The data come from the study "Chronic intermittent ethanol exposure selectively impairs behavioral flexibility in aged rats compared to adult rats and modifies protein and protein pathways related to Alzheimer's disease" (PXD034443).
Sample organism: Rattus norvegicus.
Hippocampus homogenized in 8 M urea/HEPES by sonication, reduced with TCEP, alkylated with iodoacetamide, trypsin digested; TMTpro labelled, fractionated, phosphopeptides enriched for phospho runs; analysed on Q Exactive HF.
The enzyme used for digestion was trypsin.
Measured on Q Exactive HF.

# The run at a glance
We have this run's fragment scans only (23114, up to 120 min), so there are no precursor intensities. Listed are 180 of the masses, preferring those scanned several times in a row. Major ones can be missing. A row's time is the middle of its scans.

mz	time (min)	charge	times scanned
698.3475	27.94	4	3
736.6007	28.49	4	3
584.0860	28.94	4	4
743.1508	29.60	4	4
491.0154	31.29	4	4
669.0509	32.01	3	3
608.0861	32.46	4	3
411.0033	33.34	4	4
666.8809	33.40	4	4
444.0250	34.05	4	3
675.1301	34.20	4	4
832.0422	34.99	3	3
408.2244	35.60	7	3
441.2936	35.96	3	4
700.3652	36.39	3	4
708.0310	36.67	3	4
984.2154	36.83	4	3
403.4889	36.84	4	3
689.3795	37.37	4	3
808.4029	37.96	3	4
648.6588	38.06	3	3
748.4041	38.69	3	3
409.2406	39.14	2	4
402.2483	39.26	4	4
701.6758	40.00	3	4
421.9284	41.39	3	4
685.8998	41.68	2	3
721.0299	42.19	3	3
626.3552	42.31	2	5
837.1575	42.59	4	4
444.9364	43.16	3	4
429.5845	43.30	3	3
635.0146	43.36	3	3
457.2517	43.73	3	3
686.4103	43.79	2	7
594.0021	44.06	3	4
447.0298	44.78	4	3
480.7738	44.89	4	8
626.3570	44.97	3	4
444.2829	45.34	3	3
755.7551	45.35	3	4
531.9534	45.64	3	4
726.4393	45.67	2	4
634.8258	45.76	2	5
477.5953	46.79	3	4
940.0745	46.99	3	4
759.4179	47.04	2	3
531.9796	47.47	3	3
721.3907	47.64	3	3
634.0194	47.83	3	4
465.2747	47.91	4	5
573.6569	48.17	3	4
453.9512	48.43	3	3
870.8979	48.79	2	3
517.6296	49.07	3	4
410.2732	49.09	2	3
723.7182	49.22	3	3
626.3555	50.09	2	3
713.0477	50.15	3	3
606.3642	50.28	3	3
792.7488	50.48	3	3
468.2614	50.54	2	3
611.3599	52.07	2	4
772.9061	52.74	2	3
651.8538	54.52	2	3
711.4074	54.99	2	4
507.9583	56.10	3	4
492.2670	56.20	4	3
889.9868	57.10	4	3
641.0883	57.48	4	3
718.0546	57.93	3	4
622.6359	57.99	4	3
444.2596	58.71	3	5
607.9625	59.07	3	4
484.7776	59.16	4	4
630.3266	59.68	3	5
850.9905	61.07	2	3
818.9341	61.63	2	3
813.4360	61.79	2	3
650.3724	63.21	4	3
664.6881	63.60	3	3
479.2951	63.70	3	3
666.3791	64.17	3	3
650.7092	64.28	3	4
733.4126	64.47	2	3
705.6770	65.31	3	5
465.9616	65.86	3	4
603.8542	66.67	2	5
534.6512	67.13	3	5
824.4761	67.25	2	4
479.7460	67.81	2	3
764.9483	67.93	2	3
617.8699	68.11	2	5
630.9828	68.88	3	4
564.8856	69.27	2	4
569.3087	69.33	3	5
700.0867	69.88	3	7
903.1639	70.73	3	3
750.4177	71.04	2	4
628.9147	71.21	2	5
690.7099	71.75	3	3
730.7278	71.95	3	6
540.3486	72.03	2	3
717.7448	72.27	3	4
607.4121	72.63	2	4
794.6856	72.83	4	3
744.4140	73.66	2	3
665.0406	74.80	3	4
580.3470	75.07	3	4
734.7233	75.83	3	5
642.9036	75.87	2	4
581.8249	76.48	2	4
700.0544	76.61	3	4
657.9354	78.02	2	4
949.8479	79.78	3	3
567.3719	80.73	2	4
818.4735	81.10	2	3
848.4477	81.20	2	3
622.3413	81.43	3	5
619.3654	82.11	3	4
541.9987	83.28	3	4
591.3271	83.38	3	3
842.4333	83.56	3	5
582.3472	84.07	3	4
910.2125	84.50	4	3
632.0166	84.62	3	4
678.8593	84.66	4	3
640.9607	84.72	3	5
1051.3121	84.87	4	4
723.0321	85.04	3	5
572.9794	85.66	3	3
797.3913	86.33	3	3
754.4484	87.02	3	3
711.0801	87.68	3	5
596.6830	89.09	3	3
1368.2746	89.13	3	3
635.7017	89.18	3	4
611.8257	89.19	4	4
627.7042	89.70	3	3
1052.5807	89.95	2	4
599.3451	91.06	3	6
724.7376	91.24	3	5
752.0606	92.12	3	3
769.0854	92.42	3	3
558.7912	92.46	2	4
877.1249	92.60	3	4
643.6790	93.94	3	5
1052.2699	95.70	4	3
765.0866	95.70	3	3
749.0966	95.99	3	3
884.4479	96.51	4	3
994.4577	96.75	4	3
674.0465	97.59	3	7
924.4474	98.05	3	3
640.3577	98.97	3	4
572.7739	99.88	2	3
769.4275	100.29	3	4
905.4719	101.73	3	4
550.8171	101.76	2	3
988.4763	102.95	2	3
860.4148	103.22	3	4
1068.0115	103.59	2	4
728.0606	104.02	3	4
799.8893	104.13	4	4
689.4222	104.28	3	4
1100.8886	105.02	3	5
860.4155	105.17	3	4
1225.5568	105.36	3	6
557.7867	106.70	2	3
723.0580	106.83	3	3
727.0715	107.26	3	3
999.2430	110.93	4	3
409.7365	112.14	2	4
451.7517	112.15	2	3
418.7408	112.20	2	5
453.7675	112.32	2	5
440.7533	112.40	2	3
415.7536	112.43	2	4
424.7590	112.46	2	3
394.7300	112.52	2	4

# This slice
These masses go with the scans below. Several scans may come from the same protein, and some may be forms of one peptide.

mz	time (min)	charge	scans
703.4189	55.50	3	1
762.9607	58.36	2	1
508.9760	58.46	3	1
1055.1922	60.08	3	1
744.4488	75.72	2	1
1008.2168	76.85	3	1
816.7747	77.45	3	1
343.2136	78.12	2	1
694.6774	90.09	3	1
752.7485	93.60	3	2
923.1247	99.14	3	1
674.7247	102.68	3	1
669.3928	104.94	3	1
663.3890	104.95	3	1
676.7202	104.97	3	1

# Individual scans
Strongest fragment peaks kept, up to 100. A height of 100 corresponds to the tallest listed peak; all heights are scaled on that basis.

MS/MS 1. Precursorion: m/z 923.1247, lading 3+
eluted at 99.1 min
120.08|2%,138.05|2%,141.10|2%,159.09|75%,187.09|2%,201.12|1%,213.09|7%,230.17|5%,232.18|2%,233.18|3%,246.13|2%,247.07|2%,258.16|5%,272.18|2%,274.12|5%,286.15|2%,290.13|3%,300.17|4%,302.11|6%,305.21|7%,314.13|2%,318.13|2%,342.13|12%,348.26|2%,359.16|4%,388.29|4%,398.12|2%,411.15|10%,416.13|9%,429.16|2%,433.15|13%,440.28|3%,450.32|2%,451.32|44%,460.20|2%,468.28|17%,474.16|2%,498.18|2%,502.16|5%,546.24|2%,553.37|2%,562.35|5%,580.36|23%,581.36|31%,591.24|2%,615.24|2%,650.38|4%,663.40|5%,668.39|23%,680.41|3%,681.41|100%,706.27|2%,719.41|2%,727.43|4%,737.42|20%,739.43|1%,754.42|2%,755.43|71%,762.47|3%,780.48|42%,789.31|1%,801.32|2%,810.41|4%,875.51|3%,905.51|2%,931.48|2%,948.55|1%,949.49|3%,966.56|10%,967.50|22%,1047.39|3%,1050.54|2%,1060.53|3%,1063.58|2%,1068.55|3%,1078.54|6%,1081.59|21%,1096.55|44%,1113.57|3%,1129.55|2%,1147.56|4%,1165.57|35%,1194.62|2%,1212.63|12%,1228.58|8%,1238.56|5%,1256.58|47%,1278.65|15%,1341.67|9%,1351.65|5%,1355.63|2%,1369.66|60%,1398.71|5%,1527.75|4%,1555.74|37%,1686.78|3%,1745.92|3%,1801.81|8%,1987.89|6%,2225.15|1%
Labelled peaks:
681.41: y3
159.09: immonium W
755.43: b4
1369.66: b9
1256.58: b8
451.32: y1
1096.55: b7
780.48: y4
1555.74: b10
581.36: b2
580.36: y2
668.39: b3
967.50: b6
1081.59: y6
737.42: b4-H2O
468.28: b1
433.15: int(WMD)
342.13: int(PDE)
1212.63: y7
966.56: y5
1341.67: a9
1801.81: b12
1228.58: a8
213.09: int(PD)
305.21: cleaved tag
1078.54: b7-H2O
302.11: int(DW)
1987.89: b13
502.16: int(PDEC[+57.0215])
1238.56: b8-H2O
1398.71: y8
663.40: y3-H2O
562.35: y2-H2O
274.12: int(C[+57.0215]L)
1351.65: b9-H2O
258.16: int(WV-CO)
300.17: int(LW)
727.43: a4
650.38: b3-H2O
1527.75: a10
290.13: int(WM-CO)
762.47: y4-H2O
440.28: a1
949.49: b6-H2O
1068.55: a7
1686.78: b11
615.24: int(PDEC[+57.0215]L)
460.20: int(C[+57.0215]LW)
246.13: int(C[+57.0215]L-CO)
1063.58: y6-H2O
272.18: int(LW-CO)
318.13: int(WM)
429.16: int(SPDE)
546.24: int(LWMD)
591.24: int(C[+57.0215]LWM)
553.37: a2
1194.62: y7-H2O
286.15: int(WV)
247.07: int(MD)
801.32: int(PDEC[+57.0215]LW)
201.12: int(IS)
948.55: y5-H2O
Rank 1: [+304.2071]-YISSPDEC[+57.0215]LWMDWVTEK[+304.2071] (almost certain)
Source protein: Metalloproteinase inhibitor 2 (Timp2, P30121)

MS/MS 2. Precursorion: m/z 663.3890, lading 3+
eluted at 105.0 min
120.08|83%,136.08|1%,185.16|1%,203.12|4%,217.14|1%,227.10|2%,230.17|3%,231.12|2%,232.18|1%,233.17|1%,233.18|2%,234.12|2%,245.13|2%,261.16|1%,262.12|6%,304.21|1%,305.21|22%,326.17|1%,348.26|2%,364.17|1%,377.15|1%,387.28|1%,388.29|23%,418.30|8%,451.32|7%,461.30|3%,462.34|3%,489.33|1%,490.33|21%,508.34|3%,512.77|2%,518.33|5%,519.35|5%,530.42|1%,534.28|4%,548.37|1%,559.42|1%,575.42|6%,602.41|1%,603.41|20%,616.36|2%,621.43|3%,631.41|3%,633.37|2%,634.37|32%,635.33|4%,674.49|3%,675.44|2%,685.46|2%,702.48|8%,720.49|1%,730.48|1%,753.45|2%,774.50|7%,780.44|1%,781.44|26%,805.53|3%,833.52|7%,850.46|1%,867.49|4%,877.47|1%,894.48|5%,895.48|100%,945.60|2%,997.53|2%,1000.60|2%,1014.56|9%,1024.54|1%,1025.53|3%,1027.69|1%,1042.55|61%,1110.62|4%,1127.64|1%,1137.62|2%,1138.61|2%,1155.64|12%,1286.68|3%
Labelled peaks: none made
Rank 1: no reliable match

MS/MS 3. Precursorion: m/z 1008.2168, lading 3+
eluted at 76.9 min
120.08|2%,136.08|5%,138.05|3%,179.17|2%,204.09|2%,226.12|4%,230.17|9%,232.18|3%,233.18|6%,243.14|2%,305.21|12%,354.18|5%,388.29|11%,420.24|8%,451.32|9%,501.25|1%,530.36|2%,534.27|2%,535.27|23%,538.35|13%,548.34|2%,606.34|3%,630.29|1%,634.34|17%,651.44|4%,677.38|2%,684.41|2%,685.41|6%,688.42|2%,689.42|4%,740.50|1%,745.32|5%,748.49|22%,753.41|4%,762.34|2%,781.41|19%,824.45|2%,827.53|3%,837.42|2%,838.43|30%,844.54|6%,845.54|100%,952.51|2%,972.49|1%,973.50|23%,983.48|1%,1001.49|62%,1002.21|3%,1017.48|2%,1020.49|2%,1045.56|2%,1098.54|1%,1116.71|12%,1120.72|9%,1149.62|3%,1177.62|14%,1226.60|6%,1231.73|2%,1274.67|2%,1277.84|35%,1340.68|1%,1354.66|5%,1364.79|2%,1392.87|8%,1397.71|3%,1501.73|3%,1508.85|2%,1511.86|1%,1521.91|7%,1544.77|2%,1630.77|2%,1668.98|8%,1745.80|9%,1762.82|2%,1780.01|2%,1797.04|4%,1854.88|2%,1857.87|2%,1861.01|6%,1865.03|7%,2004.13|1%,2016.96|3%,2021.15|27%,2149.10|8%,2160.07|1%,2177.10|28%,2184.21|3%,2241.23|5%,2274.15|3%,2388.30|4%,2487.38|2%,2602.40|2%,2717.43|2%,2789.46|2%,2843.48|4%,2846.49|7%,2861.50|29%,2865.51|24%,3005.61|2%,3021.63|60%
Labelled peaks:
845.54: y5
1001.49: b6
1277.84: y6
838.43: b5
973.50: a6
535.27: b2
748.49: y4
781.41: b4
634.34: b3
538.35: y2
305.21: cleaved tag
451.32: y1
1745.80: b12
420.24: b1
1392.87: y7
1668.98: y9
1521.91: y8
1226.60: b8
745.32: int(PQQFED)
1354.66: b9
354.18: int(PQQ)
136.08: immonium Y
651.44: y3
1797.04: y10
226.12: int(PQ)
753.41: a4
827.53: y5-H2O
1002.21: precursor-H2O+++
1501.73: b10
606.34: a3
1780.01: y10-NH3
1630.77: b11
824.45: int(FEDK[+304.2071])
120.08: immonium F
548.34: int(DK[+304.2071])
677.38: int(EDK[+304.2071])
530.36: int(K[+304.2071]P)
740.50: int(K[+304.2071]PPL)
630.29: int(PQQFE)
2160.07: b13-H2O
1098.54: b7
2004.13: y12-H2O
501.25: int(PQQF)
983.48: b6-H2O
Rank 1: [+304.2071]-DDVFGYPQQFEDK[+304.2071]PPLSK[+304.2071] (almost certain)
Source protein: ubiquitinyl hydrolase 1 (Usp9x, A0A0G2K2C7)

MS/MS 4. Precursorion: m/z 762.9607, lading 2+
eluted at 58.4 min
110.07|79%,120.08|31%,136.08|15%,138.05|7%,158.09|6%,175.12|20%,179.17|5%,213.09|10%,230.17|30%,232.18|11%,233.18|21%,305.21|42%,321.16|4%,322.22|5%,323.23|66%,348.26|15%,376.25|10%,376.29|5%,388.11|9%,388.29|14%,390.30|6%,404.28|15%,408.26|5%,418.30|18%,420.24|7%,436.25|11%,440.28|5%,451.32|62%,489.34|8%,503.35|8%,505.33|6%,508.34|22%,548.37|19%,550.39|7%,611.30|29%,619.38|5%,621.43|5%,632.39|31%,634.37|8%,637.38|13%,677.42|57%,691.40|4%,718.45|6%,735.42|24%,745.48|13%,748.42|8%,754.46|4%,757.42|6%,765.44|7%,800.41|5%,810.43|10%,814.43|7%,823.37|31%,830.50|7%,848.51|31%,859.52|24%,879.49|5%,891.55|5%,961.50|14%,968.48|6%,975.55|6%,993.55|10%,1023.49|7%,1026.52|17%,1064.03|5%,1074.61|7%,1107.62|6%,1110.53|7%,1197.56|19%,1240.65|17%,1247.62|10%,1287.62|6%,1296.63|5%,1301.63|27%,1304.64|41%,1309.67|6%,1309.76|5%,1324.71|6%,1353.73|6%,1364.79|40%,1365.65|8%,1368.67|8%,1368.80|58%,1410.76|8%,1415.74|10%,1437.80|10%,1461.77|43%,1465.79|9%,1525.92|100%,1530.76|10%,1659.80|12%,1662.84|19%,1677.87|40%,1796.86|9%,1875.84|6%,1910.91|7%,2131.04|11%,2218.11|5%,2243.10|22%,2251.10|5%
Labelled peaks:
451.32: y1
677.42: y3
305.21: cleaved tag
848.51: b5
735.42: b4
418.30: b1
634.37: b3
830.50: b5-H2O
1074.61: b7
390.30: a1
1107.62: y7
505.33: b2
891.55: y5
Rank 1: [+304.2071]-LSETLPEK[+304.2071] (highly likely)
Source protein: 5-phosphohydroxy-L-lysine phospho-lyase (Phykpl, A0A8J8XD81)

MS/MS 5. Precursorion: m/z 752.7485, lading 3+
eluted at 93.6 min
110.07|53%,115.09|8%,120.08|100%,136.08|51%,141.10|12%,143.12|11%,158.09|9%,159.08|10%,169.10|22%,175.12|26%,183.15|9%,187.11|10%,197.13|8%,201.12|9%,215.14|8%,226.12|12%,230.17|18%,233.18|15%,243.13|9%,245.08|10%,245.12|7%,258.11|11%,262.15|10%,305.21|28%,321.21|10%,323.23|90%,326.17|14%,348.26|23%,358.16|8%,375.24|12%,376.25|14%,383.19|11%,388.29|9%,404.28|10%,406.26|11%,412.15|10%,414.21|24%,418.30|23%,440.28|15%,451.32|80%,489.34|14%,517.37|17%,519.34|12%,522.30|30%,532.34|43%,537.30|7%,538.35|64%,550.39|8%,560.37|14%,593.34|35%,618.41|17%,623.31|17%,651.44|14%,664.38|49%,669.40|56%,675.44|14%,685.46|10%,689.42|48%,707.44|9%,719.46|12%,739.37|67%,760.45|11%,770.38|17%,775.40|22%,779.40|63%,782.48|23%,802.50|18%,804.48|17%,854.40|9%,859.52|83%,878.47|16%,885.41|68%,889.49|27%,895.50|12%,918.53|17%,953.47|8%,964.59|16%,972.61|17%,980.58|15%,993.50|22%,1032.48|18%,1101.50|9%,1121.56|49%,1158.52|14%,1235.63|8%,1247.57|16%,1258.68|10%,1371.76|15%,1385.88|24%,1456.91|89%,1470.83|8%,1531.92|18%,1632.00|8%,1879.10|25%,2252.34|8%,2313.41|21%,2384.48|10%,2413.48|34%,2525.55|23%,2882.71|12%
Labelled peaks: none made
Rank 1: unidentified

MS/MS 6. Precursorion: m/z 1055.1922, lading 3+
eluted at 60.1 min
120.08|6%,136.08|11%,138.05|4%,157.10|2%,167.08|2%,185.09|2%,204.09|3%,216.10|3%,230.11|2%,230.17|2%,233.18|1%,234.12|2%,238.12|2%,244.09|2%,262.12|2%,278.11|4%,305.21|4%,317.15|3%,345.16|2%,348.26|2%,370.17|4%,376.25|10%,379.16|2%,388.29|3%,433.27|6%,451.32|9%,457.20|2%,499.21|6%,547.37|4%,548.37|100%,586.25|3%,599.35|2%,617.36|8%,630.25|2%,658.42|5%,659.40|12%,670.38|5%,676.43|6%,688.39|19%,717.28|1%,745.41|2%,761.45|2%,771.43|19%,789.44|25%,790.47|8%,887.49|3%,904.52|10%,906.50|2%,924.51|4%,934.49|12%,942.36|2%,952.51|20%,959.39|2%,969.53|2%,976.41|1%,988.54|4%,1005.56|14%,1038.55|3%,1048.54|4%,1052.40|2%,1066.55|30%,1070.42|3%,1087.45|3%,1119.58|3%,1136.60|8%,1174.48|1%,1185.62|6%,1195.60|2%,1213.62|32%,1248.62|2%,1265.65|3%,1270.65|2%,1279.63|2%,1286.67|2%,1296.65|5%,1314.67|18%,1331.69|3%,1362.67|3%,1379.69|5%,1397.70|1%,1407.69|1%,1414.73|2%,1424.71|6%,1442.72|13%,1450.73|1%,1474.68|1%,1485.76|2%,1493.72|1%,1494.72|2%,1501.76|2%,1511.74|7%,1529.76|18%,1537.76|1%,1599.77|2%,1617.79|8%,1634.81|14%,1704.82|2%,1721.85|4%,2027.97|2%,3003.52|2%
Labelled peaks:
548.37: y2
1213.62: b9
1066.55: b8
789.44: b6
952.51: b7
688.39: b5
771.43: b6-H2O
1314.67: b10
1529.76: b12
1005.56: y6
1634.81: y12
1442.72: b11
934.49: b7-H2O
659.40: y3-NH3
136.08: immonium Y
376.25: b1
904.52: y5
451.32: y1
617.36: b4
1617.79: y12-NH3
1136.60: y7
790.47: y4
1511.74: b12-H2O
433.27: b2
120.08: immonium F
499.21: int(PSANE)
1424.71: b11-H2O
1185.62: a9
676.43: y3
1379.69: y9
658.42: y3-H2O
1296.65: b10-H2O
670.38: b5-H2O
924.51: a7
305.21: cleaved tag
278.11: int(YN)
1048.54: b8-H2O
1721.85: y13
370.17: int(PSAN)
988.54: y6-NH3
216.10: int(QS)
1265.65: y8
1119.58: y7-NH3
317.15: int(TQS)
887.49: y5-NH3
1362.67: y9-NH3
1038.55: a8
1414.73: a11
630.25: int(PSANEM)
185.09: int(PS)
761.45: a6
1195.60: b9-H2O
262.12: int(NF)
379.16: int(TYN)
599.35: b4-H2O
244.09: int(NE)
230.11: int(TQ)
167.08: int(PS-H2O)
1248.62: y8-NH3
348.26: a1
234.12: int(NF-CO)
157.10: int(PS-CO)
1286.67: a10
1704.82: y13-NH3
1501.76: a12
2027.97: b17
1537.76: y11
1450.73: y10
Rank 1: [+304.2071]-AGPSATYNFTQSPSANEMTNNQPK[+304.2071] (almost certain)
Source protein: Melanoma-associated antigen D1 (Maged1, Q9ES73)

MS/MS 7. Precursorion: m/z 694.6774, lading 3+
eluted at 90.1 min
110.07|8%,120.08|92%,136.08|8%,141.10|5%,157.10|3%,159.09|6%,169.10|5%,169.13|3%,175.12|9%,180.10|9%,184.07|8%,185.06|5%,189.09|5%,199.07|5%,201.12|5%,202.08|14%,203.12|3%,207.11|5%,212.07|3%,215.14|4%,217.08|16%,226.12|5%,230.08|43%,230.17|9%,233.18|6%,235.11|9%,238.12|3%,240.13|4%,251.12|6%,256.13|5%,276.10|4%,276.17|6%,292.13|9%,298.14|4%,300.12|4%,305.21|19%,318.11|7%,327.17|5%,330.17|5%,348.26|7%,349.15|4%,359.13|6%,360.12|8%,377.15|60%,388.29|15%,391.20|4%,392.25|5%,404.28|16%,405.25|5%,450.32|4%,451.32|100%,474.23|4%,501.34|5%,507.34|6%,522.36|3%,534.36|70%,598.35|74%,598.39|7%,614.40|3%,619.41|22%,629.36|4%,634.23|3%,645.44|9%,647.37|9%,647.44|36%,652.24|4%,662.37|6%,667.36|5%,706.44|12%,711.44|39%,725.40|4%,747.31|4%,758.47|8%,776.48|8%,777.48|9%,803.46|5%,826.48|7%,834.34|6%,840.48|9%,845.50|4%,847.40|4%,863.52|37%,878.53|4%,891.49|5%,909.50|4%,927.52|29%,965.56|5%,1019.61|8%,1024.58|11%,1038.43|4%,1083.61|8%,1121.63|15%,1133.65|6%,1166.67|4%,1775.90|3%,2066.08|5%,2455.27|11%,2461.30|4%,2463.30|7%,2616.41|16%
Labelled peaks:
451.32: y1
120.08: immonium F
598.35: y2
534.36: y2-CH4SO
377.15: b3
230.08: b2
711.44: y3
863.52: y5-CH4SO
647.44: y3-CH4SO
927.52: y5
305.21: cleaved tag
217.08: int(SE)
202.08: a2
292.13: int(SFG)
840.48: y4
235.11: int(SF)
360.12: b3-NH3
776.48: y4-CH4SO
1083.61: y7
834.34: b8-H2O
359.13: b3-H2O
207.11: int(SF-CO)
189.09: int(SE-CO)
330.17: int(SEL)
201.12: int(SL)
199.07: int(SE-H2O)
747.31: b7-H2O
276.10: int(MGS)
909.50: y5-H2O
349.15: a3
1038.43: b10-H2O
652.24: b6
1166.67: y8-CH4SO
391.20: int(SFGV)
157.10: int(GV)
634.23: b6-H2O
212.07: b2-H2O
Rank 1: NDFMGSLSFGVSELM[+15.9949]K[+304.2071] (almost certain)
Source protein: Protein kinase C alpha type (Prkca, P05696)

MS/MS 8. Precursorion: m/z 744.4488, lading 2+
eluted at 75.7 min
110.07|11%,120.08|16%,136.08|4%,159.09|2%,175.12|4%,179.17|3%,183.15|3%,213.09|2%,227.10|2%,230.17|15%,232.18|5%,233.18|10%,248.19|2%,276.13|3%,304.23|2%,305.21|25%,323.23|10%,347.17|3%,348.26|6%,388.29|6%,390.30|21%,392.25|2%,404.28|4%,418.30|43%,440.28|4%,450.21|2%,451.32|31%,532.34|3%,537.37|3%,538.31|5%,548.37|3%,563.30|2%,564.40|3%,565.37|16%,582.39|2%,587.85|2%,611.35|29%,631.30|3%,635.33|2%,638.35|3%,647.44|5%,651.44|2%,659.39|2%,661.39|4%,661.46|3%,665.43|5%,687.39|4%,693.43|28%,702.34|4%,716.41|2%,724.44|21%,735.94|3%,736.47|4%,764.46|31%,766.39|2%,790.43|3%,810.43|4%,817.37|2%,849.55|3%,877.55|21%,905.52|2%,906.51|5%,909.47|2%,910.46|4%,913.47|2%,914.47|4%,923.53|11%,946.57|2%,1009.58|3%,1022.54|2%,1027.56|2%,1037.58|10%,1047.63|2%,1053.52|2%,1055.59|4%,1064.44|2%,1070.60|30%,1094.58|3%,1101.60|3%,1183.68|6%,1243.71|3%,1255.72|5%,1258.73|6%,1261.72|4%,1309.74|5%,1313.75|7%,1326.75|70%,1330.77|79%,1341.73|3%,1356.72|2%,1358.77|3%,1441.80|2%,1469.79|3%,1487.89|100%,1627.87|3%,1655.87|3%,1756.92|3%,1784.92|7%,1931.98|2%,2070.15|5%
Labelled peaks:
1487.89: precursor
418.30: b1
764.46: b4
451.32: y1
1070.60: y6
611.35: y2
693.43: b3
305.21: cleaved tag
724.44: y3
877.55: b5
390.30: a1
120.08: immonium F
565.37: b2
923.53: y5
1037.58: b6
906.51: y5-NH3
665.43: a3
736.47: a4
1009.58: a6
849.55: a5
347.17: int(FQA)
537.37: a2
735.94: precursor-NH3++
Rank 1: [+304.2071]-IFQALC[+57.0215]K[+304.2071] (almost certain)
Source protein: Solute carrier family 12 member 2 (Slc12a2, E9PTX9)

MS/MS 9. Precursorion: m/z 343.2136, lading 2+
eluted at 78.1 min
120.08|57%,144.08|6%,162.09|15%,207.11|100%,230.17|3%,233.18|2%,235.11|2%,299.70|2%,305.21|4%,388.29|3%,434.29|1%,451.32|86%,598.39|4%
Labelled peaks: none made
Rank 1: no reliable match

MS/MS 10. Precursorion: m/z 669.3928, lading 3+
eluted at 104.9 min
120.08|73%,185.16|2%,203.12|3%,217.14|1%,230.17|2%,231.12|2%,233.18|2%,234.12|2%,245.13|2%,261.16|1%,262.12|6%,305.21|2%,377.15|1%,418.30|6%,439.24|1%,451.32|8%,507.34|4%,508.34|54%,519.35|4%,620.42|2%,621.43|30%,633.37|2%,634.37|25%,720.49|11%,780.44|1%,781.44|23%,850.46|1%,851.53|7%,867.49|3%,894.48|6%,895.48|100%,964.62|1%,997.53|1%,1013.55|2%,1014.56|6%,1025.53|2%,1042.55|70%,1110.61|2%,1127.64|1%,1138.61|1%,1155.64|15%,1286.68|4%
Labelled peaks:
895.48: b5
120.08: immonium F
1042.55: b6
508.34: y2
621.43: y3
634.37: b3
781.44: b4
1155.64: b7
720.49: y4
451.32: y1
851.53: y5
1014.56: a6
262.12: int(FN)
418.30: b1
519.35: b2
1286.68: b8
203.12: int(MV-CO)
867.49: a5
1025.53: b6-NH3
305.21: cleaved tag
234.12: int(FN-CO)
245.13: int(LM)
231.12: int(MV)
1127.64: a7
1138.61: b7-NH3
377.15: int(DFN)
217.14: int(LM-CO)
964.62: y6
261.16: int(FL)
Rank 1: [+304.2071]-LTDFNFLMVLGK[+304.2071] (almost certain)
Source protein: Protein kinase C alpha type (Prkca, P05696) (or a close relative)

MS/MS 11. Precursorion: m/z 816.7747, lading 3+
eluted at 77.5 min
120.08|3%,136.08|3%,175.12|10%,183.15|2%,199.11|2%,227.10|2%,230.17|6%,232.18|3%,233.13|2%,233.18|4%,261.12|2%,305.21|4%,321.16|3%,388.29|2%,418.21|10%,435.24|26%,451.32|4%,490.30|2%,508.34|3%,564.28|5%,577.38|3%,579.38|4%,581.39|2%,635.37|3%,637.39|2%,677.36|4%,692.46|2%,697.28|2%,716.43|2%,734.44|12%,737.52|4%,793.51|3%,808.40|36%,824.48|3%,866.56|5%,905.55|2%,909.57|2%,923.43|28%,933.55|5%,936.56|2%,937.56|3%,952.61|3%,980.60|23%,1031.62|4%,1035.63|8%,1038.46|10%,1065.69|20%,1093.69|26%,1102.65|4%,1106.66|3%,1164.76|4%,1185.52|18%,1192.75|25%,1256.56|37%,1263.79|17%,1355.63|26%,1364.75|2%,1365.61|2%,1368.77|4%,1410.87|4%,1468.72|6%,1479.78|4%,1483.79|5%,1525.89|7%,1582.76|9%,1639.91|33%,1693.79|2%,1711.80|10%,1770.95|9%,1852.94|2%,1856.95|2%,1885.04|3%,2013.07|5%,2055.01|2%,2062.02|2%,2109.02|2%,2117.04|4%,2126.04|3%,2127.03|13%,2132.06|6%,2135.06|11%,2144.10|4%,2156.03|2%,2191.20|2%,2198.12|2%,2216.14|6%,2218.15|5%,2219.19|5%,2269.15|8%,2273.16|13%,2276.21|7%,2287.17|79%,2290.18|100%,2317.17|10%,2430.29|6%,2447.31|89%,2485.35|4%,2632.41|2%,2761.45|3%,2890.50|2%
Labelled peaks:
1256.56: y10
808.40: y6
923.43: y7
1093.69: b4
435.24: y3
1355.63: y11
1192.75: b5
980.60: b3
1065.69: a4
1185.52: y9
1263.79: b6
418.21: y3-NH3
1038.46: y8
1711.80: y14
175.12: y1
1582.76: y13
1525.89: b8
1468.72: y12
564.28: y4
866.56: b2
305.21: cleaved tag
1164.76: a5
1410.87: b7
677.36: y5
737.52: b1
1885.04: b11
120.08: immonium F
136.08: immonium Y
952.61: a3
321.16: y2-NH3
1693.79: y14-H2O
Rank 1: [+304.2071]-K[+304.2071]ENIVAFDDMIEPYR (almost certain)
Source protein: Solute carrier family 12 member 2 (Slc12a2, E9PTX9)
Likely interfering peptide: [+304.2071]-TQTVPNTDGPDLLTLQK[+304.2071], 3+, precursor 817.13. Ions: y1 451.32, y2 579.38, b3 635.37, y3 692.46, b4 734.44, y4 793.51

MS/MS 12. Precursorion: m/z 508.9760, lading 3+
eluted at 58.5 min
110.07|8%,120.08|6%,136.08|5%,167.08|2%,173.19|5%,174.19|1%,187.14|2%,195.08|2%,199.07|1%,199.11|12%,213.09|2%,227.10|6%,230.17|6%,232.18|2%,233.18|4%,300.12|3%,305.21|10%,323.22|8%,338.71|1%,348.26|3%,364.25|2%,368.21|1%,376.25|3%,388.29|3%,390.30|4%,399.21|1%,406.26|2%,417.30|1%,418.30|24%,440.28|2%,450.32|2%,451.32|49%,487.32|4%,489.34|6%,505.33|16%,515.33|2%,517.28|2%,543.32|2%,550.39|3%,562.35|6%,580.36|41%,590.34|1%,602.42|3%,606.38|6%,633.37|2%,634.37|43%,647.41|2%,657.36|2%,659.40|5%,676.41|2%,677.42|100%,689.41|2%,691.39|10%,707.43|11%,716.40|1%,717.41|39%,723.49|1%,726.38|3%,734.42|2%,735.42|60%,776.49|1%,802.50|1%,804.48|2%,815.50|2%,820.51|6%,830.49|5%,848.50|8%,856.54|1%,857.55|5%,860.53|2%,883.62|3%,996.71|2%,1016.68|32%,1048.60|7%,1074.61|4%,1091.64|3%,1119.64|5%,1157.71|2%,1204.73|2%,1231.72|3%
Same neutral mass as scan 4, at another charge and at about the same time. The peaks in common include scan 4's b1, b2, b3, b4, b5, b7, y1 and y3.
Labelled peaks:
677.42: y3
735.42: b4
451.32: y1
634.37: b3
580.36: y2
717.41: b4-H2O
418.30: b1
505.33: b2
199.11: int(PE-CO)
707.43: a4
305.21: cleaved tag
848.50: b5
227.10: int(PE)
562.35: y2-H2O
606.38: a3
820.51: a5
830.49: b5-H2O
659.40: y3-H2O
390.30: a1
487.32: b2-H2O
1074.61: b7
Rank 1: [+304.2071]-LSETLPEK[+304.2071] (almost certain)
Source protein: 5-phosphohydroxy-L-lysine phospho-lyase (Phykpl, A0A8J8XD81)

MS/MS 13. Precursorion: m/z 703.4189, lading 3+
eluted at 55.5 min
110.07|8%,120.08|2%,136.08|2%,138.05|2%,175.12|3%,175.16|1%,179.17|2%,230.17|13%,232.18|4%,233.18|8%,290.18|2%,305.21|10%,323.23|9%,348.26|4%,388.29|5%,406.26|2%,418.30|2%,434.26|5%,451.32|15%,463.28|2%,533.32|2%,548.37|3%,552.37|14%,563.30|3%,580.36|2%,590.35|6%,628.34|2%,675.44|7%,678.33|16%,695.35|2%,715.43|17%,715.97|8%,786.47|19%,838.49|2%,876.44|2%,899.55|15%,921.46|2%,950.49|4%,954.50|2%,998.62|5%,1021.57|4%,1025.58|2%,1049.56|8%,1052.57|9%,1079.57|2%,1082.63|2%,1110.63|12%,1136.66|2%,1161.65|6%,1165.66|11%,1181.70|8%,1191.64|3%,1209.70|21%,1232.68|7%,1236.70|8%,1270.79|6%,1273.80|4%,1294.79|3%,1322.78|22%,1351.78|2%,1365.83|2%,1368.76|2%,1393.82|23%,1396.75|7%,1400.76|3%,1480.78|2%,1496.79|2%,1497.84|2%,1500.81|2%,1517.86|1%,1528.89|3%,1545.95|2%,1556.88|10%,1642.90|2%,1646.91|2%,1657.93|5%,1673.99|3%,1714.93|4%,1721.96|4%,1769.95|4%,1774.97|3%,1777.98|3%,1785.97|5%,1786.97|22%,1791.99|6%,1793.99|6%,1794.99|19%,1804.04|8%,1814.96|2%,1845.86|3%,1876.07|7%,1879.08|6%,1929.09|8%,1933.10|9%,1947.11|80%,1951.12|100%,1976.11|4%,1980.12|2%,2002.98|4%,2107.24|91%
Labelled peaks:
1393.82: b7
1322.78: b6
1209.70: b5
786.47: y4
715.43: y3
678.33: b3
899.55: y5
451.32: y1
552.37: y2
1110.63: b4
305.21: cleaved tag
1556.88: b8
715.97: y7++
1181.70: a5
434.26: b1
998.62: y6
1657.93: b9
1294.79: a6
563.30: b2
1528.89: a8
1545.95: y8
406.26: a1
1365.83: a7
1082.63: a4
136.08: immonium Y
Rank 1: [+304.2071]-EEDK[+304.2071]VLAYTK[+304.2071] (almost certain)
Source protein: Sortilin-related VPS10 domain containing receptor 2 (Sorcs2, D3ZW09)

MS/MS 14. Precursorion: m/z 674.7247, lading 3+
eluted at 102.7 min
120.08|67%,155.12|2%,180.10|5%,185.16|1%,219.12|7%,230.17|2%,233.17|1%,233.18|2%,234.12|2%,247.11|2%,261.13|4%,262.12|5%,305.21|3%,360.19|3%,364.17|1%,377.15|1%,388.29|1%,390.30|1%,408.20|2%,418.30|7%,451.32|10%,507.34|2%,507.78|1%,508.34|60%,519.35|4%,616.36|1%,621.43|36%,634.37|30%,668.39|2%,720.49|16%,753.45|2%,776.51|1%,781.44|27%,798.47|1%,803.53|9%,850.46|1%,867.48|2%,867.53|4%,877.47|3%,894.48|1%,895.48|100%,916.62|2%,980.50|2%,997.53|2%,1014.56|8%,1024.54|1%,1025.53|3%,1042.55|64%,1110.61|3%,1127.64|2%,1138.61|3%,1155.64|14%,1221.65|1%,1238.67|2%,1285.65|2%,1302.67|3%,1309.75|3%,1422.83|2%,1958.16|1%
Relative to scan 10, this peptide measures about 16.00 Da heavier. The peaks in common include scan 10's b4, b5, b6, b7, y1, y2, y3 and y4. Moved by the same mass: that scan's b8 to 1302.67, y5 to 867.53.
Labelled peaks:
895.48: b5
120.08: immonium F
1042.55: b6
508.34: y2
621.43: y3
634.37: b3
781.44: b4
720.49: y4
1155.64: b7
451.32: y1
803.53: y5-CH4SO
1014.56: a6
418.30: b1
219.12: int(M[+15.9949]V-CO)
262.12: int(FN)
519.35: b2
261.13: int(LM[+15.9949])
867.53: y5
1025.53: b6-NH3
360.19: int(LM[+15.9949]V)
1138.61: b7-NH3
877.47: b5-H2O
305.21: cleaved tag
1302.67: b8
753.45: a4
247.11: int(M[+15.9949]V)
408.20: int(FLM[+15.9949])
1127.64: a7
1285.65: b8-NH3
234.12: int(FN-CO)
1238.67: b8-CH4SO
916.62: y6-CH4SO
616.36: b3-H2O
377.15: int(DFN)
1024.54: b6-H2O
390.30: a1
Rank 1: [+304.2071]-LTDFNFLM[+15.9949]VLGK[+304.2071] (almost certain)
Source protein: Protein kinase C alpha type (Prkca, P05696) (or a close relative)

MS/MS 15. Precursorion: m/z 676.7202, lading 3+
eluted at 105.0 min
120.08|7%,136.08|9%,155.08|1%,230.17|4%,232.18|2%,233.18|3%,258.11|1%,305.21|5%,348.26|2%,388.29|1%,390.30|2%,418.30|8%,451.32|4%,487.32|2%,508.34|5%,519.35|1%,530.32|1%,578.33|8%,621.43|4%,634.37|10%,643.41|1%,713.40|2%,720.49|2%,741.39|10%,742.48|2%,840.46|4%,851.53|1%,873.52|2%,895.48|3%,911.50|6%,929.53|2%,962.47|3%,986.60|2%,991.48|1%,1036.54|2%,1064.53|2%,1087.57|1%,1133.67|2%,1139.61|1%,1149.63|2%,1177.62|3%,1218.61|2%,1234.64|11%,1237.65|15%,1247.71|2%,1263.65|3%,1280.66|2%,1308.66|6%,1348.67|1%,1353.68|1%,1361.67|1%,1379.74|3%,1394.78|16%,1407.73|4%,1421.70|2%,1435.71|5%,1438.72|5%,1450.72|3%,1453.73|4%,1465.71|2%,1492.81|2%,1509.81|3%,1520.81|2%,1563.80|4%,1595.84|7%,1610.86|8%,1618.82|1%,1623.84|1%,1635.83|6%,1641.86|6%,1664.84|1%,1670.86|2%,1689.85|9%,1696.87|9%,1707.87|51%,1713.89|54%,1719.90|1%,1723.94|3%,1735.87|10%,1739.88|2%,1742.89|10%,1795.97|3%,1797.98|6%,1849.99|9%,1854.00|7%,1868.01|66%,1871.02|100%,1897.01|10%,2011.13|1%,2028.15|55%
Labelled peaks: none made
Rank 1: unassigned

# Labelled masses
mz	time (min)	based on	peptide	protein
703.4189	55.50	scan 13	[+304.2071]-EEDK[+304.2071]VLAYTK[+304.2071]	Sorcs2
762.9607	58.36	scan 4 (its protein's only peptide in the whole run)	[+304.2071]-LSETLPEK[+304.2071]	Phykpl (rests on one peptide)
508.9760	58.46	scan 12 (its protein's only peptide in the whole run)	[+304.2071]-LSETLPEK[+304.2071]	Phykpl (rests on one peptide)
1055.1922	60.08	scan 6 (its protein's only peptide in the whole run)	[+304.2071]-AGPSATYNFTQSPSANEMTNNQPK[+304.2071]	Maged1 (rests on one peptide)
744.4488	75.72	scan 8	[+304.2071]-IFQALC[+57.0215]K[+304.2071]	Slc12a2
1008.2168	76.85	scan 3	[+304.2071]-DDVFGYPQQFEDK[+304.2071]PPLSK[+304.2071]	Usp9x
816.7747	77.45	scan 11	[+304.2071]-K[+304.2071]ENIVAFDDMIEPYR	Slc12a2
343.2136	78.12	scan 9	no label	-
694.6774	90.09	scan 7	NDFMGSLSFGVSELM[+15.9949]K[+304.2071]	Prkca
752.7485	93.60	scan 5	no label	-
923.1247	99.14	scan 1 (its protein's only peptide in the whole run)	[+304.2071]-YISSPDEC[+57.0215]LWMDWVTEK[+304.2071]	Timp2 (rests on one peptide)
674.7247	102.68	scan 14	[+304.2071]-LTDFNFLM[+15.9949]VLGK[+304.2071]	Prkca (or a close relative)
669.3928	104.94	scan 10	[+304.2071]-LTDFNFLMVLGK[+304.2071]	Prkca (or a close relative)
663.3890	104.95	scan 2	no label	-
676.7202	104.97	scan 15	no label	-

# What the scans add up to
- Scans 7, 10 and 14: 2 peptides of Protein kinase C alpha type (Prkca, P05696). These scans cover residues 253-268 and 336-347 of its 672 residues. 1 of the peptides could also come from a close relative.
- Scans 8 and 11: 2 peptides of Solute carrier family 12 member 2 (Slc12a2, E9PTX9). These scans cover residues 616-622 and 1089-1103 of its 1203 residues.